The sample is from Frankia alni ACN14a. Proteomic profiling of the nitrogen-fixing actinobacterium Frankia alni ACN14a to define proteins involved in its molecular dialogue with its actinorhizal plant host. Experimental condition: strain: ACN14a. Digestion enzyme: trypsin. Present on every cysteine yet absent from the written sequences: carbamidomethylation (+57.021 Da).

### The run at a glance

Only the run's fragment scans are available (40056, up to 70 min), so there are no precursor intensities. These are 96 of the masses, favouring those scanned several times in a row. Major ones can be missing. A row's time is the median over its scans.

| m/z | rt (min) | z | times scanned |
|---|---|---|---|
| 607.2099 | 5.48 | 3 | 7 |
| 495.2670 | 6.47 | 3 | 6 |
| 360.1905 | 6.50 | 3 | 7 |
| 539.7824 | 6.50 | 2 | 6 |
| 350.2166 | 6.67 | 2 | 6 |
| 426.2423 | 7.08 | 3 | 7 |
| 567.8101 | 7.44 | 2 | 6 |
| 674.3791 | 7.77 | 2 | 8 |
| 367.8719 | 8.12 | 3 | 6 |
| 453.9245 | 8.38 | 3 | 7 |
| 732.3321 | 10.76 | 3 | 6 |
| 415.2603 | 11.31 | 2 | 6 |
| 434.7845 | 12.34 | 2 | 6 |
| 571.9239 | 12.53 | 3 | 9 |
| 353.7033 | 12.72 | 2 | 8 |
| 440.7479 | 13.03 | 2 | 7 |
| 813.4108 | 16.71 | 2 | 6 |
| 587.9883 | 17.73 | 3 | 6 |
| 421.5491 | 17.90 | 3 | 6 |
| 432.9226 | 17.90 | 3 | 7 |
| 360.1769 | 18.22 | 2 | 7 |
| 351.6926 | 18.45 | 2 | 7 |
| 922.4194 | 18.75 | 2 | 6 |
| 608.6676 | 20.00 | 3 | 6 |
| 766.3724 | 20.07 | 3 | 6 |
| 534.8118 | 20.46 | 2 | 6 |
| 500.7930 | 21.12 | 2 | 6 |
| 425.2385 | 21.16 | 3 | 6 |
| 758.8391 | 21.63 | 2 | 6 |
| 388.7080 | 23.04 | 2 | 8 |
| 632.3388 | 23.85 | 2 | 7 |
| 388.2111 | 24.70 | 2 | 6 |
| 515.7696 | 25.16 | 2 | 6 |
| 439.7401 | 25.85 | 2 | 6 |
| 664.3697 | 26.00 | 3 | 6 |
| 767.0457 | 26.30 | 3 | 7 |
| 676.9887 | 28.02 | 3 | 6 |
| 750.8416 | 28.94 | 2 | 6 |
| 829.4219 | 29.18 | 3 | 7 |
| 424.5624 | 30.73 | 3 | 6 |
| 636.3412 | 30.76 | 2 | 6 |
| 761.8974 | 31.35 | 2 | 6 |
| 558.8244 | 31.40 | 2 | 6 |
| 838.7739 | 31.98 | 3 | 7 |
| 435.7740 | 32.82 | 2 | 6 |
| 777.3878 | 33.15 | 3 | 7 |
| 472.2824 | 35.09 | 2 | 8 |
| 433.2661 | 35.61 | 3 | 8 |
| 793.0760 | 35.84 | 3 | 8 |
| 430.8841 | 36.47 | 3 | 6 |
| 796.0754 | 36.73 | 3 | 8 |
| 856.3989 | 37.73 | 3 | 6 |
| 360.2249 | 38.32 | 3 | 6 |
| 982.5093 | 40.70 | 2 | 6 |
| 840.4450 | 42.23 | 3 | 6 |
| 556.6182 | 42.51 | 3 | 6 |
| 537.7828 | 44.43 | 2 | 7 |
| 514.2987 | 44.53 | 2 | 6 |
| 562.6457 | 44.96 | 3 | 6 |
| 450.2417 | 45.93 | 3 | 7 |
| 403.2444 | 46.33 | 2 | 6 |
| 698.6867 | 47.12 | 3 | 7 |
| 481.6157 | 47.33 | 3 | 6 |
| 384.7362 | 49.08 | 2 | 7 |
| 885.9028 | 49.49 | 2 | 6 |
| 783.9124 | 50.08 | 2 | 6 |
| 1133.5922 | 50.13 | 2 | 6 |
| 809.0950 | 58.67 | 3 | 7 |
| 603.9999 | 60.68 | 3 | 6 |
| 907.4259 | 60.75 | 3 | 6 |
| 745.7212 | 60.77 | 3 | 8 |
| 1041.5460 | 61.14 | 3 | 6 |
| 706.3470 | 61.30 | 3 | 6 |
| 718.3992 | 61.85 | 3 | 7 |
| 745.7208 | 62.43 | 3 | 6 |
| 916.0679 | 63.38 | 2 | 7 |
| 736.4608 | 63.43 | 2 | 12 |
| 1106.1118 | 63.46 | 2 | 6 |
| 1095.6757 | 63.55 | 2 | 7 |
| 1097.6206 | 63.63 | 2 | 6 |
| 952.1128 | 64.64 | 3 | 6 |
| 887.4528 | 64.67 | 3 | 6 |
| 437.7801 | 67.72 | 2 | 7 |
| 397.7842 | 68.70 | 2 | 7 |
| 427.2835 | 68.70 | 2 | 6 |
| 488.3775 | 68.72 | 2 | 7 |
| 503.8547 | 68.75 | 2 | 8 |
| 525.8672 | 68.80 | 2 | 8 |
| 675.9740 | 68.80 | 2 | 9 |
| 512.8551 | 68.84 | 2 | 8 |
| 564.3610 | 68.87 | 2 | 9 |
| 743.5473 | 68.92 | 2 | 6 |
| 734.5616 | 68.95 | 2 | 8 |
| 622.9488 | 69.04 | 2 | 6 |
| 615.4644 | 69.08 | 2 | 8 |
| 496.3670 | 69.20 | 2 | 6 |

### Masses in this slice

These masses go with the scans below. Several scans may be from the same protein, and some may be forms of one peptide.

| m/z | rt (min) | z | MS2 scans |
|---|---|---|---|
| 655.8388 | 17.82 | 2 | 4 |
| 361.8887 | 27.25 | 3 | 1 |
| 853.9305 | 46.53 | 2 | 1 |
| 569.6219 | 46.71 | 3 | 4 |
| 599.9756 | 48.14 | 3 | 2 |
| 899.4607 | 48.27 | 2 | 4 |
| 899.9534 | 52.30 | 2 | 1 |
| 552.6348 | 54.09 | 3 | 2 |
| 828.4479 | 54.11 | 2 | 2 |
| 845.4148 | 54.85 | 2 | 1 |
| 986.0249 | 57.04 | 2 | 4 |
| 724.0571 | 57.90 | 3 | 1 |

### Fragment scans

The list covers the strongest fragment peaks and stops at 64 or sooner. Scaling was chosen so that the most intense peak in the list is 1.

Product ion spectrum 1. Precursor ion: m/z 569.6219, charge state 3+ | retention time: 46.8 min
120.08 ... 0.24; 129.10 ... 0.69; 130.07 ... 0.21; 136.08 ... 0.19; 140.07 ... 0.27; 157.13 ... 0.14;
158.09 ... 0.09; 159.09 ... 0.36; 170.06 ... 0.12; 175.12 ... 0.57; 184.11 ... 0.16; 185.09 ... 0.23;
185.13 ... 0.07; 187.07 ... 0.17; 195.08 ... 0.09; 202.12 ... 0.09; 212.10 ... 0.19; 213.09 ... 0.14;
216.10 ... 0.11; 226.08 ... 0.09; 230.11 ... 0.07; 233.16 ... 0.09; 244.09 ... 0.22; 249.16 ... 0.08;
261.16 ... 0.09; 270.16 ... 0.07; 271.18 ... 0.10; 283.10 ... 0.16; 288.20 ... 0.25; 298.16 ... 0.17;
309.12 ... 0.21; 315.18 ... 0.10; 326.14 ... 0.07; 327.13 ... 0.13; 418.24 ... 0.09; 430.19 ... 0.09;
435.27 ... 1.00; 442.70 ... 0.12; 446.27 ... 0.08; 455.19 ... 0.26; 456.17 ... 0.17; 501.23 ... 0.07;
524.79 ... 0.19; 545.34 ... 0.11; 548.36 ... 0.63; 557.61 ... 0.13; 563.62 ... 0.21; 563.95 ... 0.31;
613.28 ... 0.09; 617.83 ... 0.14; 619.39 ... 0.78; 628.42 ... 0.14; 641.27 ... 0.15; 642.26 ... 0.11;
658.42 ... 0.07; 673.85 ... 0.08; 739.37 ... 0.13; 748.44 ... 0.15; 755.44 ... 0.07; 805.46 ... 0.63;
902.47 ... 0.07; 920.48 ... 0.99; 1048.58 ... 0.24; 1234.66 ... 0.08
Explained peaks:
- 175.12: y1 +R
- 288.20: y2 +L
- 435.27: y3 +F
- 548.36: y4 +L
- 619.39: y5 +A
- 748.44: y6 +E
- 805.46: y7 +G
- 920.48: y8 +D
- 1048.58: y9 +K
- 524.79: y9 2+
- 1234.66: y10 +W
- 617.83: y10 2+
- 739.37: y12 2+ +NE
- 230.11: b2 +QT
- 158.09: y1-NH3
- 271.18: y2-NH3
- 418.24: y3-NH3
- 902.47: y8-H2O
- 673.85: y11-NH3 2+
- 212.10: b2-H2O
- 213.09: b2-NH3
- 326.14: b3-H2O
- 327.13: b3-NH3
- 455.19: b4-H2O
- 456.17: b4-NH3
- 641.27: b5-H2O
- 442.70: b7-H2O 2+
- 202.12: a2
- 563.62: p-H2O 3+
- 157.13: internal AL-CO
- 185.13: internal AL
- 187.07: internal GE
- 216.10: internal TN
- 226.08: internal NE-H2O
- 233.16: internal LF-CO
- 244.09: internal NE
- 261.16: internal LF
- 315.18: internal WK
- 120.08: Imm-F
- 159.09: Imm-W
- 563.95: p-H2O 3+ M+1
Candidates, best first:
1. QTNEWKDGEALFLR	0.99

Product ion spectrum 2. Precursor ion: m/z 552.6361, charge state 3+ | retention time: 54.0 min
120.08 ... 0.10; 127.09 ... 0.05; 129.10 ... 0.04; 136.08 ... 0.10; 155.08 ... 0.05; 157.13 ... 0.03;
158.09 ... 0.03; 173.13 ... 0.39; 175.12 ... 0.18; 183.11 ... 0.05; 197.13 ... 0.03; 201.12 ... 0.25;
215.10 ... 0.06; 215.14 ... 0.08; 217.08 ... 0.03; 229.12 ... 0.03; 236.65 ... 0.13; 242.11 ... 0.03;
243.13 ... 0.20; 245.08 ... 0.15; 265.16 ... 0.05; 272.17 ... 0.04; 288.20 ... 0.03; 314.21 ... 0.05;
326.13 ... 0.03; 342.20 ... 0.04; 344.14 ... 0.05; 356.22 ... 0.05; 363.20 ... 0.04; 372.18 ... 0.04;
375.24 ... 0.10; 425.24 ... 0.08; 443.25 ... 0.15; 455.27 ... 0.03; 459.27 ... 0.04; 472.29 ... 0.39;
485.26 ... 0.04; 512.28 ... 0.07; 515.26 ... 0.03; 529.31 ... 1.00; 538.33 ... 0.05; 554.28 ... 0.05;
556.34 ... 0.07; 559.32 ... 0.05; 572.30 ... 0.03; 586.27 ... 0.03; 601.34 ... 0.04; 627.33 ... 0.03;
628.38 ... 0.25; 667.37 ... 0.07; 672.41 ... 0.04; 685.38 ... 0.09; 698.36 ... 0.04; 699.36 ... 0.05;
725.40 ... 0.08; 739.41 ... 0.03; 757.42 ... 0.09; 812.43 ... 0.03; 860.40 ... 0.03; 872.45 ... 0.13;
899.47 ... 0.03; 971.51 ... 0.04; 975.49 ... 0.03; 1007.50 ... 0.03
Explained peaks:
- 175.12: y1 +R
- 288.20: y2 +L
- 375.24: y3 +S
- 472.29: y4 +P
- 236.65: y4 2+
- 529.31: y5 +G
- 265.16: y5 2+
- 628.38: y6 +V
- 757.42: y7 +E
- 872.45: y8 +D
- 971.51: y9 +V
- 201.12: b2 +TV
- 314.21: b3 +I
- 443.25: b4 +E
- 685.38: b6 +LE
- 899.47: b8 +VD
- 158.09: y1-NH3
- 512.28: y5-NH3
- 739.41: y7-H2O
- 183.11: b2-H2O
- 425.24: b4-H2O
- 538.33: b5-H2O
- 667.37: b6-H2O
- 173.13: a2
- 127.09: internal GP-CO
- 155.08: internal GP
- 215.10: internal VD
- 215.14: internal IE-CO
- 217.08: internal DE-CO
- 229.12: internal EV
- 242.11: internal GPS
- 243.13: internal IE
- 245.08: internal DE
- 326.13: internal EVD-H2O
- 342.20: internal VIE
- 344.14: internal EVD
- 356.22: internal IEL
- 372.18: internal ELE
- 485.26: internal IELE
Candidates, best first:
1. TVIELEVDEVGPSLR	0.90

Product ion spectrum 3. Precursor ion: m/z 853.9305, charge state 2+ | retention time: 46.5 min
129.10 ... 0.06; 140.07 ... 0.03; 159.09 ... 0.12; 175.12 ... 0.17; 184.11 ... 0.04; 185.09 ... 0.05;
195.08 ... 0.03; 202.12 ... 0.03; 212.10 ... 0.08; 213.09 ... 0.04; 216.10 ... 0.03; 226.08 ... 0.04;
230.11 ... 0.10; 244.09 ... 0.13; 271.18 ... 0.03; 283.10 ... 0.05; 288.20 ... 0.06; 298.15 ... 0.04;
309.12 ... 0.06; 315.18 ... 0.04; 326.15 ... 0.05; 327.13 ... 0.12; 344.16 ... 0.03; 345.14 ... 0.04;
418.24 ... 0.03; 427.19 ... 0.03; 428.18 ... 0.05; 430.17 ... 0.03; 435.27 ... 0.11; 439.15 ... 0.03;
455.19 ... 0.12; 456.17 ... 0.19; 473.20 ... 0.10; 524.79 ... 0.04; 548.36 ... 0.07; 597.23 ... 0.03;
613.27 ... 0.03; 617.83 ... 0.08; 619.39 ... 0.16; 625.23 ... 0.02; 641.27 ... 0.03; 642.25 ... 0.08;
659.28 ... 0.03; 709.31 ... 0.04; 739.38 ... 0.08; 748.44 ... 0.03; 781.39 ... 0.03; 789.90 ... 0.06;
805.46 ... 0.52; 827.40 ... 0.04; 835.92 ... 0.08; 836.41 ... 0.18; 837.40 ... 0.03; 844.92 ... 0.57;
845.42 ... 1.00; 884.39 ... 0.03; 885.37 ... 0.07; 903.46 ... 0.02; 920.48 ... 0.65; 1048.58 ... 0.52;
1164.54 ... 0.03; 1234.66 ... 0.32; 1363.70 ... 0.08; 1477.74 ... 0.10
Same neutral mass as scan 1, at another charge and at about the same time. Shared peaks include scan 1's y6, y7, y8, y9, y9 2+, y10, y10 2+ and y12 2+.
Explained peaks:
- 175.12: y1 +R
- 288.20: y2 +L
- 435.27: y3 +F
- 548.36: y4 +L
- 619.39: y5 +A
- 748.44: y6 +E
- 805.46: y7 +G
- 920.48: y8 +D
- 1048.58: y9 +K
- 524.79: y9 2+
- 1234.66: y10 +W
- 617.83: y10 2+
- 1363.70: y11 +E
- 1477.74: y12 +N
- 739.38: y12 2+
- 789.90: y13 2+ +T
- 230.11: b2 +QT
- 344.16: b3 +N
- 473.20: b4 +E
- 659.28: b5 +W
- 271.18: y2-NH3
- 418.24: y3-NH3
- 903.46: y8-NH3
- 781.39: y13-NH3 2+
- 212.10: b2-H2O
- 213.09: b2-NH3
- 326.15: b3-H2O
- 327.13: b3-NH3
- 455.19: b4-H2O
- 456.17: b4-NH3
- 641.27: b5-H2O
- 642.25: b5-NH3
- 884.39: b7-H2O
- 885.37: b7-NH3
- 202.12: a2
- 844.92: p-H2O 2+
- 845.42: p-NH3 2+
- 216.10: internal TN
- 226.08: internal NE-H2O
- 244.09: internal NE
- 315.18: internal WK
- 345.14: internal TNE
- 159.09: Imm-W
Candidates, best first:
1. QTNEWKDGEALFLR	0.99

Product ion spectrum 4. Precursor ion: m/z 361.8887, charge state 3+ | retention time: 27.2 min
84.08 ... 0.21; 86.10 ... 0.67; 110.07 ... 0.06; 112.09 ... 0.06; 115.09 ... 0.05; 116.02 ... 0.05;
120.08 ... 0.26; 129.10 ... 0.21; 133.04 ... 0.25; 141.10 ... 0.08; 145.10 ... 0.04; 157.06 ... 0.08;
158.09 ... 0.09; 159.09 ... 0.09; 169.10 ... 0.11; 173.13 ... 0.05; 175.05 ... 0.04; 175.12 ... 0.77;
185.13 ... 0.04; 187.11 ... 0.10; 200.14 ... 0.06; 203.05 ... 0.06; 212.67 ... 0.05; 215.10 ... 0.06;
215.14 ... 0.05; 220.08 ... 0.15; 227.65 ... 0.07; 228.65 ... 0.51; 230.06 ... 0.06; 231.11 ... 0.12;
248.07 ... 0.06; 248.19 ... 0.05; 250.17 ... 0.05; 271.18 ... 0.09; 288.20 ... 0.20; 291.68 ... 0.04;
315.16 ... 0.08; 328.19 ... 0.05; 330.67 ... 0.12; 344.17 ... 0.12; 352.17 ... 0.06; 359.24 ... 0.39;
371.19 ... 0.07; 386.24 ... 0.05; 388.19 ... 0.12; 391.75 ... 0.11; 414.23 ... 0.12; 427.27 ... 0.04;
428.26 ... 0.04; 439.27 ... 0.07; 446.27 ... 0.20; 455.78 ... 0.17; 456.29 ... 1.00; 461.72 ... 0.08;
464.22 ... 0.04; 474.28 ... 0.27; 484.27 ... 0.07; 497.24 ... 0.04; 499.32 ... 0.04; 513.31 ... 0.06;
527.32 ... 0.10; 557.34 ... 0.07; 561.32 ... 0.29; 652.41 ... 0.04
Explained peaks:
- 175.12: y1 +R
- 288.20: y2 +L
- 359.24: y3 +A
- 456.29: y4 +P
- 228.65: y4 2+
- 557.34: y5 +T
- 200.14: b2 +AK
- 315.16: b3 +D
- 414.23: b4 +V
- 527.32: b5 +L
- 158.09: y1-NH3
- 271.18: y2-NH3
- 439.27: y4-NH3
- 652.41: y6-H2O
- 446.27: b9-H2O 2+
- 386.24: a4
- 499.32: a5
- 141.10: internal PA-CO
- 169.10: internal PA
- 185.13: internal AL
- 187.11: internal DV-CO
- 215.10: internal DV
- 215.14: internal LT
- 328.19: internal DVL
- 84.08: Imm-K-NH3
- 86.10: Imm-L/I
- 112.09: Imm-R-NH3
Candidates, best first:
1. AKDVLTPALR	0.99

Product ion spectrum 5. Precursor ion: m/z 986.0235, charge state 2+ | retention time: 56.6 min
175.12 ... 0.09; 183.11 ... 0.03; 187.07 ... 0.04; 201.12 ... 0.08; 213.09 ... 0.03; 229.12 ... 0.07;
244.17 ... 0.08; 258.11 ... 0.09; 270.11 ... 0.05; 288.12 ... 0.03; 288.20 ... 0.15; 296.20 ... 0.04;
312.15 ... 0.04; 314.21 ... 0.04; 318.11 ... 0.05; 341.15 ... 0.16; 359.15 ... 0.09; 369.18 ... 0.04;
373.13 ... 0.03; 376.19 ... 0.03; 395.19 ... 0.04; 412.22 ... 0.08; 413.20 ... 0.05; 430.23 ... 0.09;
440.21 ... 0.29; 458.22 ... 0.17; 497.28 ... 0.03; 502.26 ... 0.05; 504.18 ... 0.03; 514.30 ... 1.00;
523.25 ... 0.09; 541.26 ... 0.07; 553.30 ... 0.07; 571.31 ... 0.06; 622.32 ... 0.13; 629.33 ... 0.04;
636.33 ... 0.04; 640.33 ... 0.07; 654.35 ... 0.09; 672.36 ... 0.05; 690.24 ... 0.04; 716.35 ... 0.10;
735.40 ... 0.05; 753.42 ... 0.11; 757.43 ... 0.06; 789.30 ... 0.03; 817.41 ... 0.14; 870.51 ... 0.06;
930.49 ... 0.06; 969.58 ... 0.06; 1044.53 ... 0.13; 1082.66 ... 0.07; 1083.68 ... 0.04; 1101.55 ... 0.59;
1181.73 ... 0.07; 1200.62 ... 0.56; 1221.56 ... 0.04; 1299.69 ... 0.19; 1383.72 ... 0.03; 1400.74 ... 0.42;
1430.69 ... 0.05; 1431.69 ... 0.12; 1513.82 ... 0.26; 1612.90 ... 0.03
Explained peaks:
- 175.12: y1 +R
- 288.20: y2 +L
- 514.30: y4 +PE
- 629.33: y5 +D
- 716.35: y6 +S
- 817.41: y7 +T
- 930.49: y8 +L
- 1044.53: y9 +N
- 1101.55: y10 +G
- 1200.62: y11 +V
- 1299.69: y12 +V
- 1400.74: y13 +T
- 1513.82: y14 +I
- 1612.90: y15 +V
- 258.11: b3 +AGE
- 359.15: b4 +T
- 458.22: b5 +V
- 571.31: b6 +I
- 672.36: b7 +T
- 497.28: y4-NH3
- 1383.72: y13-NH3
- 341.15: b4-H2O
- 440.21: b5-H2O
- 553.30: b6-H2O
- 654.35: b7-H2O
- 753.42: b8-H2O
- 430.23: a5
- 183.11: internal TV-H2O
- 187.07: internal GE
- 201.12: internal TV
- 213.09: internal DP
- 270.11: internal GET-H2O
- 288.12: internal GET
- 296.20: internal TVI-H2O
- 314.21: internal TVI
Candidates, best first:
1. AGETVITVVGNLTSDPELR	0.99

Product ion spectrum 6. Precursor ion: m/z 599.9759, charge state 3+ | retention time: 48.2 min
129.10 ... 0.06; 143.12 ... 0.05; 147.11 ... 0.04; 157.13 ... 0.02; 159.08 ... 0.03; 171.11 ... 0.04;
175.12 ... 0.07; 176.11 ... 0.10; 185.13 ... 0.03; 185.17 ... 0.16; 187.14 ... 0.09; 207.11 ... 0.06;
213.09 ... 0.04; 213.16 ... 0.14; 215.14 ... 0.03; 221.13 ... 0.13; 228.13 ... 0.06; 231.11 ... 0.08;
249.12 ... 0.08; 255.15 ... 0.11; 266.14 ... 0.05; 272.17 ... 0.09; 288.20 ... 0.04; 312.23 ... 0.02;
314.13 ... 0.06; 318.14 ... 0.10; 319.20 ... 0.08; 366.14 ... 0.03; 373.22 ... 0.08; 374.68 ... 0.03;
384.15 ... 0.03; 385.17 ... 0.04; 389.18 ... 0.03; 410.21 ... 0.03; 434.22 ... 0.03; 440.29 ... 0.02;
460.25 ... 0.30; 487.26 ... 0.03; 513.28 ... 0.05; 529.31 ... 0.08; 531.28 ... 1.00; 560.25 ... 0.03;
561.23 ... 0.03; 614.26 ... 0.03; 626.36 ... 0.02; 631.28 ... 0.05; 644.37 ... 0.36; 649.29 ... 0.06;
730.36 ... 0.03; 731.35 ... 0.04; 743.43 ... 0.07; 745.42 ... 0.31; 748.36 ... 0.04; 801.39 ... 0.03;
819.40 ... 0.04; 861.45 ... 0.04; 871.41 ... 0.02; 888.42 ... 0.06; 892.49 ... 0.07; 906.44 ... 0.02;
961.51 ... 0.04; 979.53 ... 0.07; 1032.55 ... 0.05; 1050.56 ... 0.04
Explained peaks:
- 175.12: y1 +R
- 272.17: y2 +P
- 373.22: y3 +T
- 460.25: y4 +S
- 531.28: y5 +A
- 644.37: y6 +I
- 745.42: y7 +T
- 892.49: y8 +F
- 979.53: y9 +S
- 1050.56: y10 +A
- 249.12: b2 +FT
- 649.29: b7
- 748.36: b8 +V
- 819.40: b9 +A
- 906.44: b10 +S
- 255.15: y2-NH3
- 513.28: y5-H2O
- 626.36: y6-H2O
- 961.51: y9-H2O
- 1032.55: y10-H2O
- 231.11: b2-H2O
- 318.14: b3-H2O
- 560.25: b6-H2O
- 561.23: b6-NH3
- 631.28: b7-H2O
- 730.36: b8-H2O
- 731.35: b8-NH3
- 801.39: b9-H2O
- 888.42: b10-H2O
- 221.13: a2
- 143.12: internal AV-CO
- 157.13: internal IA-CO
- 159.08: internal AS
- 171.11: internal AV
- 185.13: internal IA
- 187.14: internal TI-CO
- 215.14: internal TI
Candidates, best first:
1. FTSNGAAVASFTIASTPR	0.99

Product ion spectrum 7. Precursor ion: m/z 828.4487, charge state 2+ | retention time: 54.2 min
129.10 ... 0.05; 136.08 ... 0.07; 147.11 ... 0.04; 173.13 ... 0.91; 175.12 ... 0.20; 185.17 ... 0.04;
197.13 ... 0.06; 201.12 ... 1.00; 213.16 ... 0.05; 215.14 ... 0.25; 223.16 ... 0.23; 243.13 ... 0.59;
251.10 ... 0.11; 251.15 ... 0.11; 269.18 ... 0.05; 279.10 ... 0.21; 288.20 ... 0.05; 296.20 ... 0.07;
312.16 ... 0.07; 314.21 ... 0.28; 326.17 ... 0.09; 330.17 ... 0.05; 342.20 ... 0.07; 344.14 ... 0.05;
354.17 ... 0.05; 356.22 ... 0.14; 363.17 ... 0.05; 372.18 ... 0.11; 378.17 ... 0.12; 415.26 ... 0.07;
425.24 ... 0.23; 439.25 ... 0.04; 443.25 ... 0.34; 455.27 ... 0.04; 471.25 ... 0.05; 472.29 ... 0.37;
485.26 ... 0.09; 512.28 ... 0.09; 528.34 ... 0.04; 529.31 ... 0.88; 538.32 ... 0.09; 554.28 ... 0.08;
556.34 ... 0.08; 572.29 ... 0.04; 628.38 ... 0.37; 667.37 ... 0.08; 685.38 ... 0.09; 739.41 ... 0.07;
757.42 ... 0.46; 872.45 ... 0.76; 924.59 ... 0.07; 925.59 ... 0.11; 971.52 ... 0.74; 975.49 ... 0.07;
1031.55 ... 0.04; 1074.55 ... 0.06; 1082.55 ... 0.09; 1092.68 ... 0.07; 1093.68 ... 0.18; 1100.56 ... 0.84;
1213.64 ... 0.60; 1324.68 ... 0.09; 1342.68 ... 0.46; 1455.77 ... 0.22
The same neutral mass as scan 2, in a different charge state and at about the same time. The peaks in common include that scan's y1, y2, y4, y5, y6, y7, y8 and y9.
Explained peaks:
- 175.12: y1 +R
- 288.20: y2 +L
- 472.29: y4 +PS
- 529.31: y5 +G
- 628.38: y6 +V
- 757.42: y7 +E
- 872.45: y8 +D
- 971.52: y9 +V
- 1100.56: y10 +E
- 1213.64: y11 +L
- 1342.68: y12 +E
- 1455.77: y13 +I
- 201.12: b2 +TV
- 314.21: b3 +I
- 443.25: b4 +E
- 556.34: b5 +L
- 685.38: b6 +E
- 512.28: y5-NH3
- 739.41: y7-H2O
- 1082.55: y10-H2O
- 1324.68: y12-H2O
- 296.20: b3-H2O
- 425.24: b4-H2O
- 538.32: b5-H2O
- 667.37: b6-H2O
- 173.13: a2
- 415.26: a4
- 528.34: a5
- 185.17: internal VI-CO
- 213.16: internal VI
- 215.14: internal IE-CO
- 243.13: internal IE
- 342.20: internal VIE
- 344.14: internal EVD
- 354.17: internal ELE-H2O
- 356.22: internal IEL
- 372.18: internal ELE
- 471.25: internal ELEV
- 485.26: internal IELE
Candidates, best first:
1. TVIELEVDEVGPSLR	0.99

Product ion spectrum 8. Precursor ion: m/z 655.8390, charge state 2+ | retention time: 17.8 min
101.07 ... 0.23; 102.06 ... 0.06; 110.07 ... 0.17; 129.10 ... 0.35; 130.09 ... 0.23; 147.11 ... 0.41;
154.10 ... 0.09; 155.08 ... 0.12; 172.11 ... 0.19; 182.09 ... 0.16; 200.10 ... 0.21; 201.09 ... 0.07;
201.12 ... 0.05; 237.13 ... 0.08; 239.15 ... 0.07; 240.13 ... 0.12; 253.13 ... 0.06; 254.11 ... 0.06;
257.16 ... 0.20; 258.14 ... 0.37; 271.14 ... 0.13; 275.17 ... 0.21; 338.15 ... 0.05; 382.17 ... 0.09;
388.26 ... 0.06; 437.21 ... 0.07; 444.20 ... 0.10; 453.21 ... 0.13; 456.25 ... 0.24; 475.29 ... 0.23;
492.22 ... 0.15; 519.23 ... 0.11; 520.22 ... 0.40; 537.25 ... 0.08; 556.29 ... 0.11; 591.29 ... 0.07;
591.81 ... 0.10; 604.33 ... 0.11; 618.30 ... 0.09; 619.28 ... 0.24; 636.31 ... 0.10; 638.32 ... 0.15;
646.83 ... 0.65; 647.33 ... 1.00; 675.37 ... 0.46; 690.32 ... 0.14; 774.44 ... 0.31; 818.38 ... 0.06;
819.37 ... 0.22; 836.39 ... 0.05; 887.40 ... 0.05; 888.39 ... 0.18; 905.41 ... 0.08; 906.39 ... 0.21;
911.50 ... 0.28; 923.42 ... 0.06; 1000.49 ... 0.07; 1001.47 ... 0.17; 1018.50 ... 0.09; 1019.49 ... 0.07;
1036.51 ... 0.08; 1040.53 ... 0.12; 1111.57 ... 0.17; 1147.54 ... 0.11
Explained peaks:
- 147.11: y1 +K
- 275.17: y2 +Q
- 388.26: y3 +L
- 475.29: y4 +S
- 604.33: y5 +E
- 675.37: y6 +A
- 774.44: y7 +V
- 911.50: y8 +H
- 456.25: y8 2+
- 1040.53: y9 +E
- 1111.57: y10 +A
- 556.29: y10 2+
- 591.81: y11 2+ +A
- 200.10: b2 +QA
- 271.14: b3 +A
- 537.25: b5 +EH
- 636.31: b6 +V
- 836.39: b8 +AE
- 923.42: b9 +S
- 1036.51: b10 +L
- 129.10: y1-H2O
- 130.09: y1-NH3
- 257.16: y2-H2O
- 258.14: y2-NH3
- 182.09: b2-H2O
- 253.13: b3-H2O
- 254.11: b3-NH3
- 382.17: b4-H2O
- 519.23: b5-H2O
- 520.22: b5-NH3
- 618.30: b6-H2O
- 619.28: b6-NH3
- 690.32: b7-NH3
- 818.38: b8-H2O
- 819.37: b8-NH3
- 905.41: b9-H2O
- 906.39: b9-NH3
- 453.21: b9-H2O 2+
- 1018.50: b10-H2O
- 1019.49: b10-NH3
- 1147.54: b11-NH3
- 101.07: a1
- 172.11: a2
- 646.83: p-H2O 2+
- 647.33: p-NH3 2+
- 201.09: internal AE
- 201.12: internal SL
- 237.13: internal HV
- 338.15: internal AEH
- 437.21: internal AEHV
- 102.06: Imm-E
- 110.07: Imm-H
Candidates, best first:
1. QAAEHVAESLQK	0.99

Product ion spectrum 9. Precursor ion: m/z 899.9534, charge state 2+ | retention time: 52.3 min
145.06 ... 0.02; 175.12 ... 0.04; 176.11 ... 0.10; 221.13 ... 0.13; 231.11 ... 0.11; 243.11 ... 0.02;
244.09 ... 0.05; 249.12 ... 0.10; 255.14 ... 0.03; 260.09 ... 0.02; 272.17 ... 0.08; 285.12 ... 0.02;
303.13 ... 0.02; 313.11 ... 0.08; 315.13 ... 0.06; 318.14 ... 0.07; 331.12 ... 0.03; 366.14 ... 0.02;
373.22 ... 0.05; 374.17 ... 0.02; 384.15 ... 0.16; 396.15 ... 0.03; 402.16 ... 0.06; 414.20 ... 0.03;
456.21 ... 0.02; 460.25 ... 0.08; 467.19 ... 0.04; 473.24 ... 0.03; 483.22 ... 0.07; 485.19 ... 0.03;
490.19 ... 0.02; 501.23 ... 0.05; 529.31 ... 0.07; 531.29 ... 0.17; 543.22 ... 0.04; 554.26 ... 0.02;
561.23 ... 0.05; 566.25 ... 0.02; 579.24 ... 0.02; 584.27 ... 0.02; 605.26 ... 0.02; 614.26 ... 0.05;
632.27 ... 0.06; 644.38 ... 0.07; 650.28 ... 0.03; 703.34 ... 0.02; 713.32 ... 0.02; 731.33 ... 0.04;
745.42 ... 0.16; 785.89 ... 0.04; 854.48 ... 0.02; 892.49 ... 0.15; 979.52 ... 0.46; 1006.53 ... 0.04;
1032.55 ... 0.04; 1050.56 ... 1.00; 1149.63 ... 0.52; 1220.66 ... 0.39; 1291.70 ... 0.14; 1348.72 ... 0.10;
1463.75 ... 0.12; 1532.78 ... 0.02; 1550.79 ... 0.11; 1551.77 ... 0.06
Relative to scan 6, this peptide measures about 0.99 Da heavier. Shared peaks include scan 6's y3, y4, y5, y6, y7, y8, y9 and y10. Shifted by that mass: that scan's b7 to 650.28.
Explained peaks:
- 175.12: y1 +R
- 272.17: y2 +P
- 373.22: y3 +T
- 460.25: y4 +S
- 531.29: y5 +A
- 644.38: y6 +I
- 745.42: y7 +T
- 892.49: y8 +F
- 979.52: y9 +S
- 1050.56: y10 +A
- 1149.63: y11 +V
- 1220.66: y12 +A
- 1291.70: y13 +A
- 1348.72: y14 +G
- 1463.75: y15 +N(+0.98)
- 1550.79: y16 +S
- 249.12: b2 +FT
- 579.24: b6
- 650.28: b7 +A
- 255.14: y2-NH3
- 1032.55: y10-H2O
- 1532.78: y16-H2O
- 231.11: b2-H2O
- 318.14: b3-H2O
- 490.19: b5-H2O
- 561.23: b6-H2O
- 632.27: b7-H2O
- 731.33: b8-H2O
- 221.13: a2
- 244.09: internal N(+0.98)GA
- 260.09: internal SN(+0.98)G
- 315.13: internal N(+0.98)GAA
- 331.12: internal SN(+0.98)GA
Candidates, best first:
1. FTSN(+0.98)GAAVASFTIASTPR	0.99

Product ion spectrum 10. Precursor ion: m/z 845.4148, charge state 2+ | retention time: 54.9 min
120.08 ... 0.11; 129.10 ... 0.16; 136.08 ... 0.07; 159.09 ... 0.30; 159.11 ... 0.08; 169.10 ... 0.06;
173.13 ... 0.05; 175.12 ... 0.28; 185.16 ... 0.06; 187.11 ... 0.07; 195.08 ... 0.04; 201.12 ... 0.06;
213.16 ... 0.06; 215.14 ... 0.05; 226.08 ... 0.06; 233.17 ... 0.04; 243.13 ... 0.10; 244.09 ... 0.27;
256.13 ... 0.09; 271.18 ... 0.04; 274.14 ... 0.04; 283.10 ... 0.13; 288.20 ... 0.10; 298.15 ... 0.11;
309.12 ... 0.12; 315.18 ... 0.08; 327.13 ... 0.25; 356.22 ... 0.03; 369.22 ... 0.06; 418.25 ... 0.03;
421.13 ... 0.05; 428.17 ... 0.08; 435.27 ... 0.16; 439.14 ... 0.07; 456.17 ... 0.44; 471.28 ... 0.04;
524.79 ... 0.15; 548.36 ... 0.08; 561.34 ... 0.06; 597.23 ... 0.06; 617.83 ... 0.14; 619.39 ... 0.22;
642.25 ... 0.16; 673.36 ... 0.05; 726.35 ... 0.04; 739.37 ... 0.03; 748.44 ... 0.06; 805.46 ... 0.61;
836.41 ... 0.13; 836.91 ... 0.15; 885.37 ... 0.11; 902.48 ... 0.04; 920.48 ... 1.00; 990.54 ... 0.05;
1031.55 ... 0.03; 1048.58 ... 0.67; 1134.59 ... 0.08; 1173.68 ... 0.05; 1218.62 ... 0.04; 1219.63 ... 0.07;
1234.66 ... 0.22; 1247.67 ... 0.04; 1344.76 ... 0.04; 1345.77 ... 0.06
Relative to scan 1, the neutral mass is about 17.03 Da lighter. The peaks in common include scan 1's y6, y7, y8, y9, y9 2+, y10, y10 2+ and y12 2+.
Explained peaks:
- 175.12: y1 +R
- 288.20: y2 +L
- 435.27: y3 +F
- 548.36: y4 +L
- 619.39: y5 +A
- 748.44: y6 +E
- 805.46: y7 +G
- 920.48: y8 +D
- 1048.58: y9 +K
- 524.79: y9 2+
- 1234.66: y10 +W
- 617.83: y10 2+
- 739.37: y12 2+ +NE
- 327.13: b3 +(-17.03)-QTN
- 456.17: b4 +E
- 642.25: b5 +W
- 885.37: b7 +KD
- 271.18: y2-NH3
- 418.25: y3-NH3
- 902.48: y8-H2O
- 1031.55: y9-NH3
- 195.08: b2-H2O
- 309.12: b3-H2O
- 439.14: b4-NH3
- 428.17: a4
- 836.41: p-H2O 2+
- 836.91: p-NH3 2+
- 226.08: internal NE-H2O
- 244.09: internal NE
- 315.18: internal WK
- 120.08: Imm-F
- 159.09: Imm-W
Candidates, best first:
1. (-17.03)-QTNEWKDGEALFLR	0.99

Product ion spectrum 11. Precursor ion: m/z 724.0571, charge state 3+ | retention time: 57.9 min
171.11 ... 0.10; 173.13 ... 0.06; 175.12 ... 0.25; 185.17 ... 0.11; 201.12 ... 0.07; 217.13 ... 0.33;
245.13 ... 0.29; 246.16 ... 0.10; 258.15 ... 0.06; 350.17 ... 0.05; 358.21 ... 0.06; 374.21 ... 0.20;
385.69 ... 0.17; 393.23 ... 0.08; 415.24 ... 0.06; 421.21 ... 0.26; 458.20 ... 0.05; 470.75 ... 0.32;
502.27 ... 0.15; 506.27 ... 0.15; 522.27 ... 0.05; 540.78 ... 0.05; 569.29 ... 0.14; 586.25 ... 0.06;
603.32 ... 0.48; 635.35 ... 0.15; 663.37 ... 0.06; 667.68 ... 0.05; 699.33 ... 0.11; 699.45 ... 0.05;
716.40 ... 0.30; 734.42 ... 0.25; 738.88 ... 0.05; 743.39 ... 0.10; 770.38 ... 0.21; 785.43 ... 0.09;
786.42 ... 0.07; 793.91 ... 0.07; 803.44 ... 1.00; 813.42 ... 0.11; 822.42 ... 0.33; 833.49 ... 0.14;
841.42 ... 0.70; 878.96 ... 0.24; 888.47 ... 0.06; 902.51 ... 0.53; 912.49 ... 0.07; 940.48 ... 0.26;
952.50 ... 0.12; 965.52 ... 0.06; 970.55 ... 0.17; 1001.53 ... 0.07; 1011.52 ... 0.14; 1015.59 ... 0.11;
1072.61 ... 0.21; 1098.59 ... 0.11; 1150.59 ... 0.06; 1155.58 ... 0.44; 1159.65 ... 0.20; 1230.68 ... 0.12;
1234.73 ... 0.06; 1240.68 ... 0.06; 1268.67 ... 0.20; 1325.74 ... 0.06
Explained peaks:
- 175.12: y1 +R
- 246.16: y2 +A
- 374.21: y4 +GA
- 502.27: y5 +Q
- 603.32: y6 +T
- 716.40: y7 +L
- 803.44: y8 +S
- 902.51: y9 +V
- 1015.59: y10 +L
- 1072.61: y11 +G
- 1159.65: y12 +S
- 1230.68: y13 +A
- 458.20: b4
- 586.25: b5 +Q
- 350.17: b6 2+ +L
- 770.38: b7 +A
- 385.69: b7 2+
- 841.42: b8 +A
- 421.21: b8 2+
- 940.48: b9 +V
- 470.75: b9 2+
- 1011.52: b10 +A
- 506.27: b10 2+
- 1155.58: b12 +SG
- 1268.67: b13 +L
- 785.43: y8-H2O
- 569.29: b12-H2O 2+
- 813.42: a8
- 912.49: a9
- 171.11: internal AV
- 173.13: internal SL-CO
- 201.12: internal SL
- 258.15: internal VAS
Candidates, best first:
1. DRADQLAAVASGLVSLTQGAAR	0.99

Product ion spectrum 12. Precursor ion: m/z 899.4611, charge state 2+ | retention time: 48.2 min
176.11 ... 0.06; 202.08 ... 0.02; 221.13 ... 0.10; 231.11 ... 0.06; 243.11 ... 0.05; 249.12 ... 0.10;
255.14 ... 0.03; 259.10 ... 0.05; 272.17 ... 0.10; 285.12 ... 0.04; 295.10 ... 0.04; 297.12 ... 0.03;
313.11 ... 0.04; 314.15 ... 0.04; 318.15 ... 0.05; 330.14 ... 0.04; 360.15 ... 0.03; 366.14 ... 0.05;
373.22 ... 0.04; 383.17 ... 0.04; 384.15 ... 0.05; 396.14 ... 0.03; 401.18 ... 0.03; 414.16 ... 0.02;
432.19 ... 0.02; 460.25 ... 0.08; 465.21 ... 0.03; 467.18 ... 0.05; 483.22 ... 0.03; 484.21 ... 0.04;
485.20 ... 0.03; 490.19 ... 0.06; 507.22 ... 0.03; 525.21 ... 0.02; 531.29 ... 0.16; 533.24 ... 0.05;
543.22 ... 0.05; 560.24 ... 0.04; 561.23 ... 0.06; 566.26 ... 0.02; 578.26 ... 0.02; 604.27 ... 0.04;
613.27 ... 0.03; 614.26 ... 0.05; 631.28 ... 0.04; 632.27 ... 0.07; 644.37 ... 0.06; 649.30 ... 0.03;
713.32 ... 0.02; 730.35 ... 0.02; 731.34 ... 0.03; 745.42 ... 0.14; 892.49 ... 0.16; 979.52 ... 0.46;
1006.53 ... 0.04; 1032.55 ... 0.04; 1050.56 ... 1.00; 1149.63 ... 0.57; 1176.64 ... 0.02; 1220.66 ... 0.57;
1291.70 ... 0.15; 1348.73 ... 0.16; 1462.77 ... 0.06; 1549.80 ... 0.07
The same neutral mass as scan 6, in a different charge state and at about the same time. The peaks in common include scan 6's y3, y4, y5, y6, y7, y8, y9 and y10.
Explained peaks:
- 272.17: y2 +PR
- 373.22: y3 +T
- 460.25: y4 +S
- 531.29: y5 +A
- 644.37: y6 +I
- 745.42: y7 +T
- 892.49: y8 +F
- 979.52: y9 +S
- 1050.56: y10 +A
- 1149.63: y11 +V
- 1220.66: y12 +A
- 1291.70: y13 +A
- 1348.73: y14 +G
- 1462.77: y15 +N
- 1549.80: y16 +S
- 249.12: b2 +FT
- 507.22: b5 +SNG
- 578.26: b6 +A
- 649.30: b7 +A
- 255.14: y2-NH3
- 1032.55: y10-H2O
- 231.11: b2-H2O
- 318.15: b3-H2O
- 432.19: b4-H2O
- 490.19: b5-NH3
- 560.24: b6-H2O
- 561.23: b6-NH3
- 631.28: b7-H2O
- 632.27: b7-NH3
- 730.35: b8-H2O
- 731.34: b8-NH3
- 221.13: a2
- 202.08: internal SN
- 243.11: internal NGA
- 259.10: internal SNG
- 314.15: internal NGAA
- 330.14: internal SNGA
- 360.15: internal TSNG
Candidates, best first:
1. FTSNGAAVASFTIASTPR	0.99

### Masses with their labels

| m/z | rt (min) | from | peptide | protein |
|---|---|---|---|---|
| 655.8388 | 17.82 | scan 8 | QAAEHVAESLQK | ssb |
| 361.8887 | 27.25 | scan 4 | AKDVLTPALR | Roadblock/LAMTOR2 domain-containing protein (Q0RRK8) |
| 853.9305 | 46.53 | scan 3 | QTNEWKDGEALFLR | ssb |
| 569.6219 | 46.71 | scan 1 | QTNEWKDGEALFLR | ssb |
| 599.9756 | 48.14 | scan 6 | FTSNGAAVASFTIASTPR | ssb |
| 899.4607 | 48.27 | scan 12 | FTSNGAAVASFTIASTPR | ssb |
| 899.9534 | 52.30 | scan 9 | FTSN(+0.98)GAAVASFTIASTPR | ssb |
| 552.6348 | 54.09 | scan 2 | TVIELEVDEVGPSLR | ssb |
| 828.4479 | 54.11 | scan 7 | TVIELEVDEVGPSLR | ssb |
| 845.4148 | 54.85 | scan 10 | (-17.03)-QTNEWKDGEALFLR | ssb |
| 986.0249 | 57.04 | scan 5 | AGETVITVVGNLTSDPELR | ssb |
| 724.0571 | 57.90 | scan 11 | DRADQLAAVASGLVSLTQGAAR | Roadblock/LAMTOR2 domain-containing protein (Q0RRK8) |

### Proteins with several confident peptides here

- Scans 1, 2, 3, 5, 6, 7, 8, 9, 10 and 12: 5 peptides of Single-stranded DNA-binding protein (ssb, Q0RAR5). These scans cover residues 2-38, 43-56, 62-73 and 97-111 of its 187 residues.
- Scans 4 and 11: 2 peptides of Roadblock/LAMTOR2 domain-containing protein (FRAAL1147, Q0RRK8). These scans cover residues 34-55 and 109-118 of its 127 residues.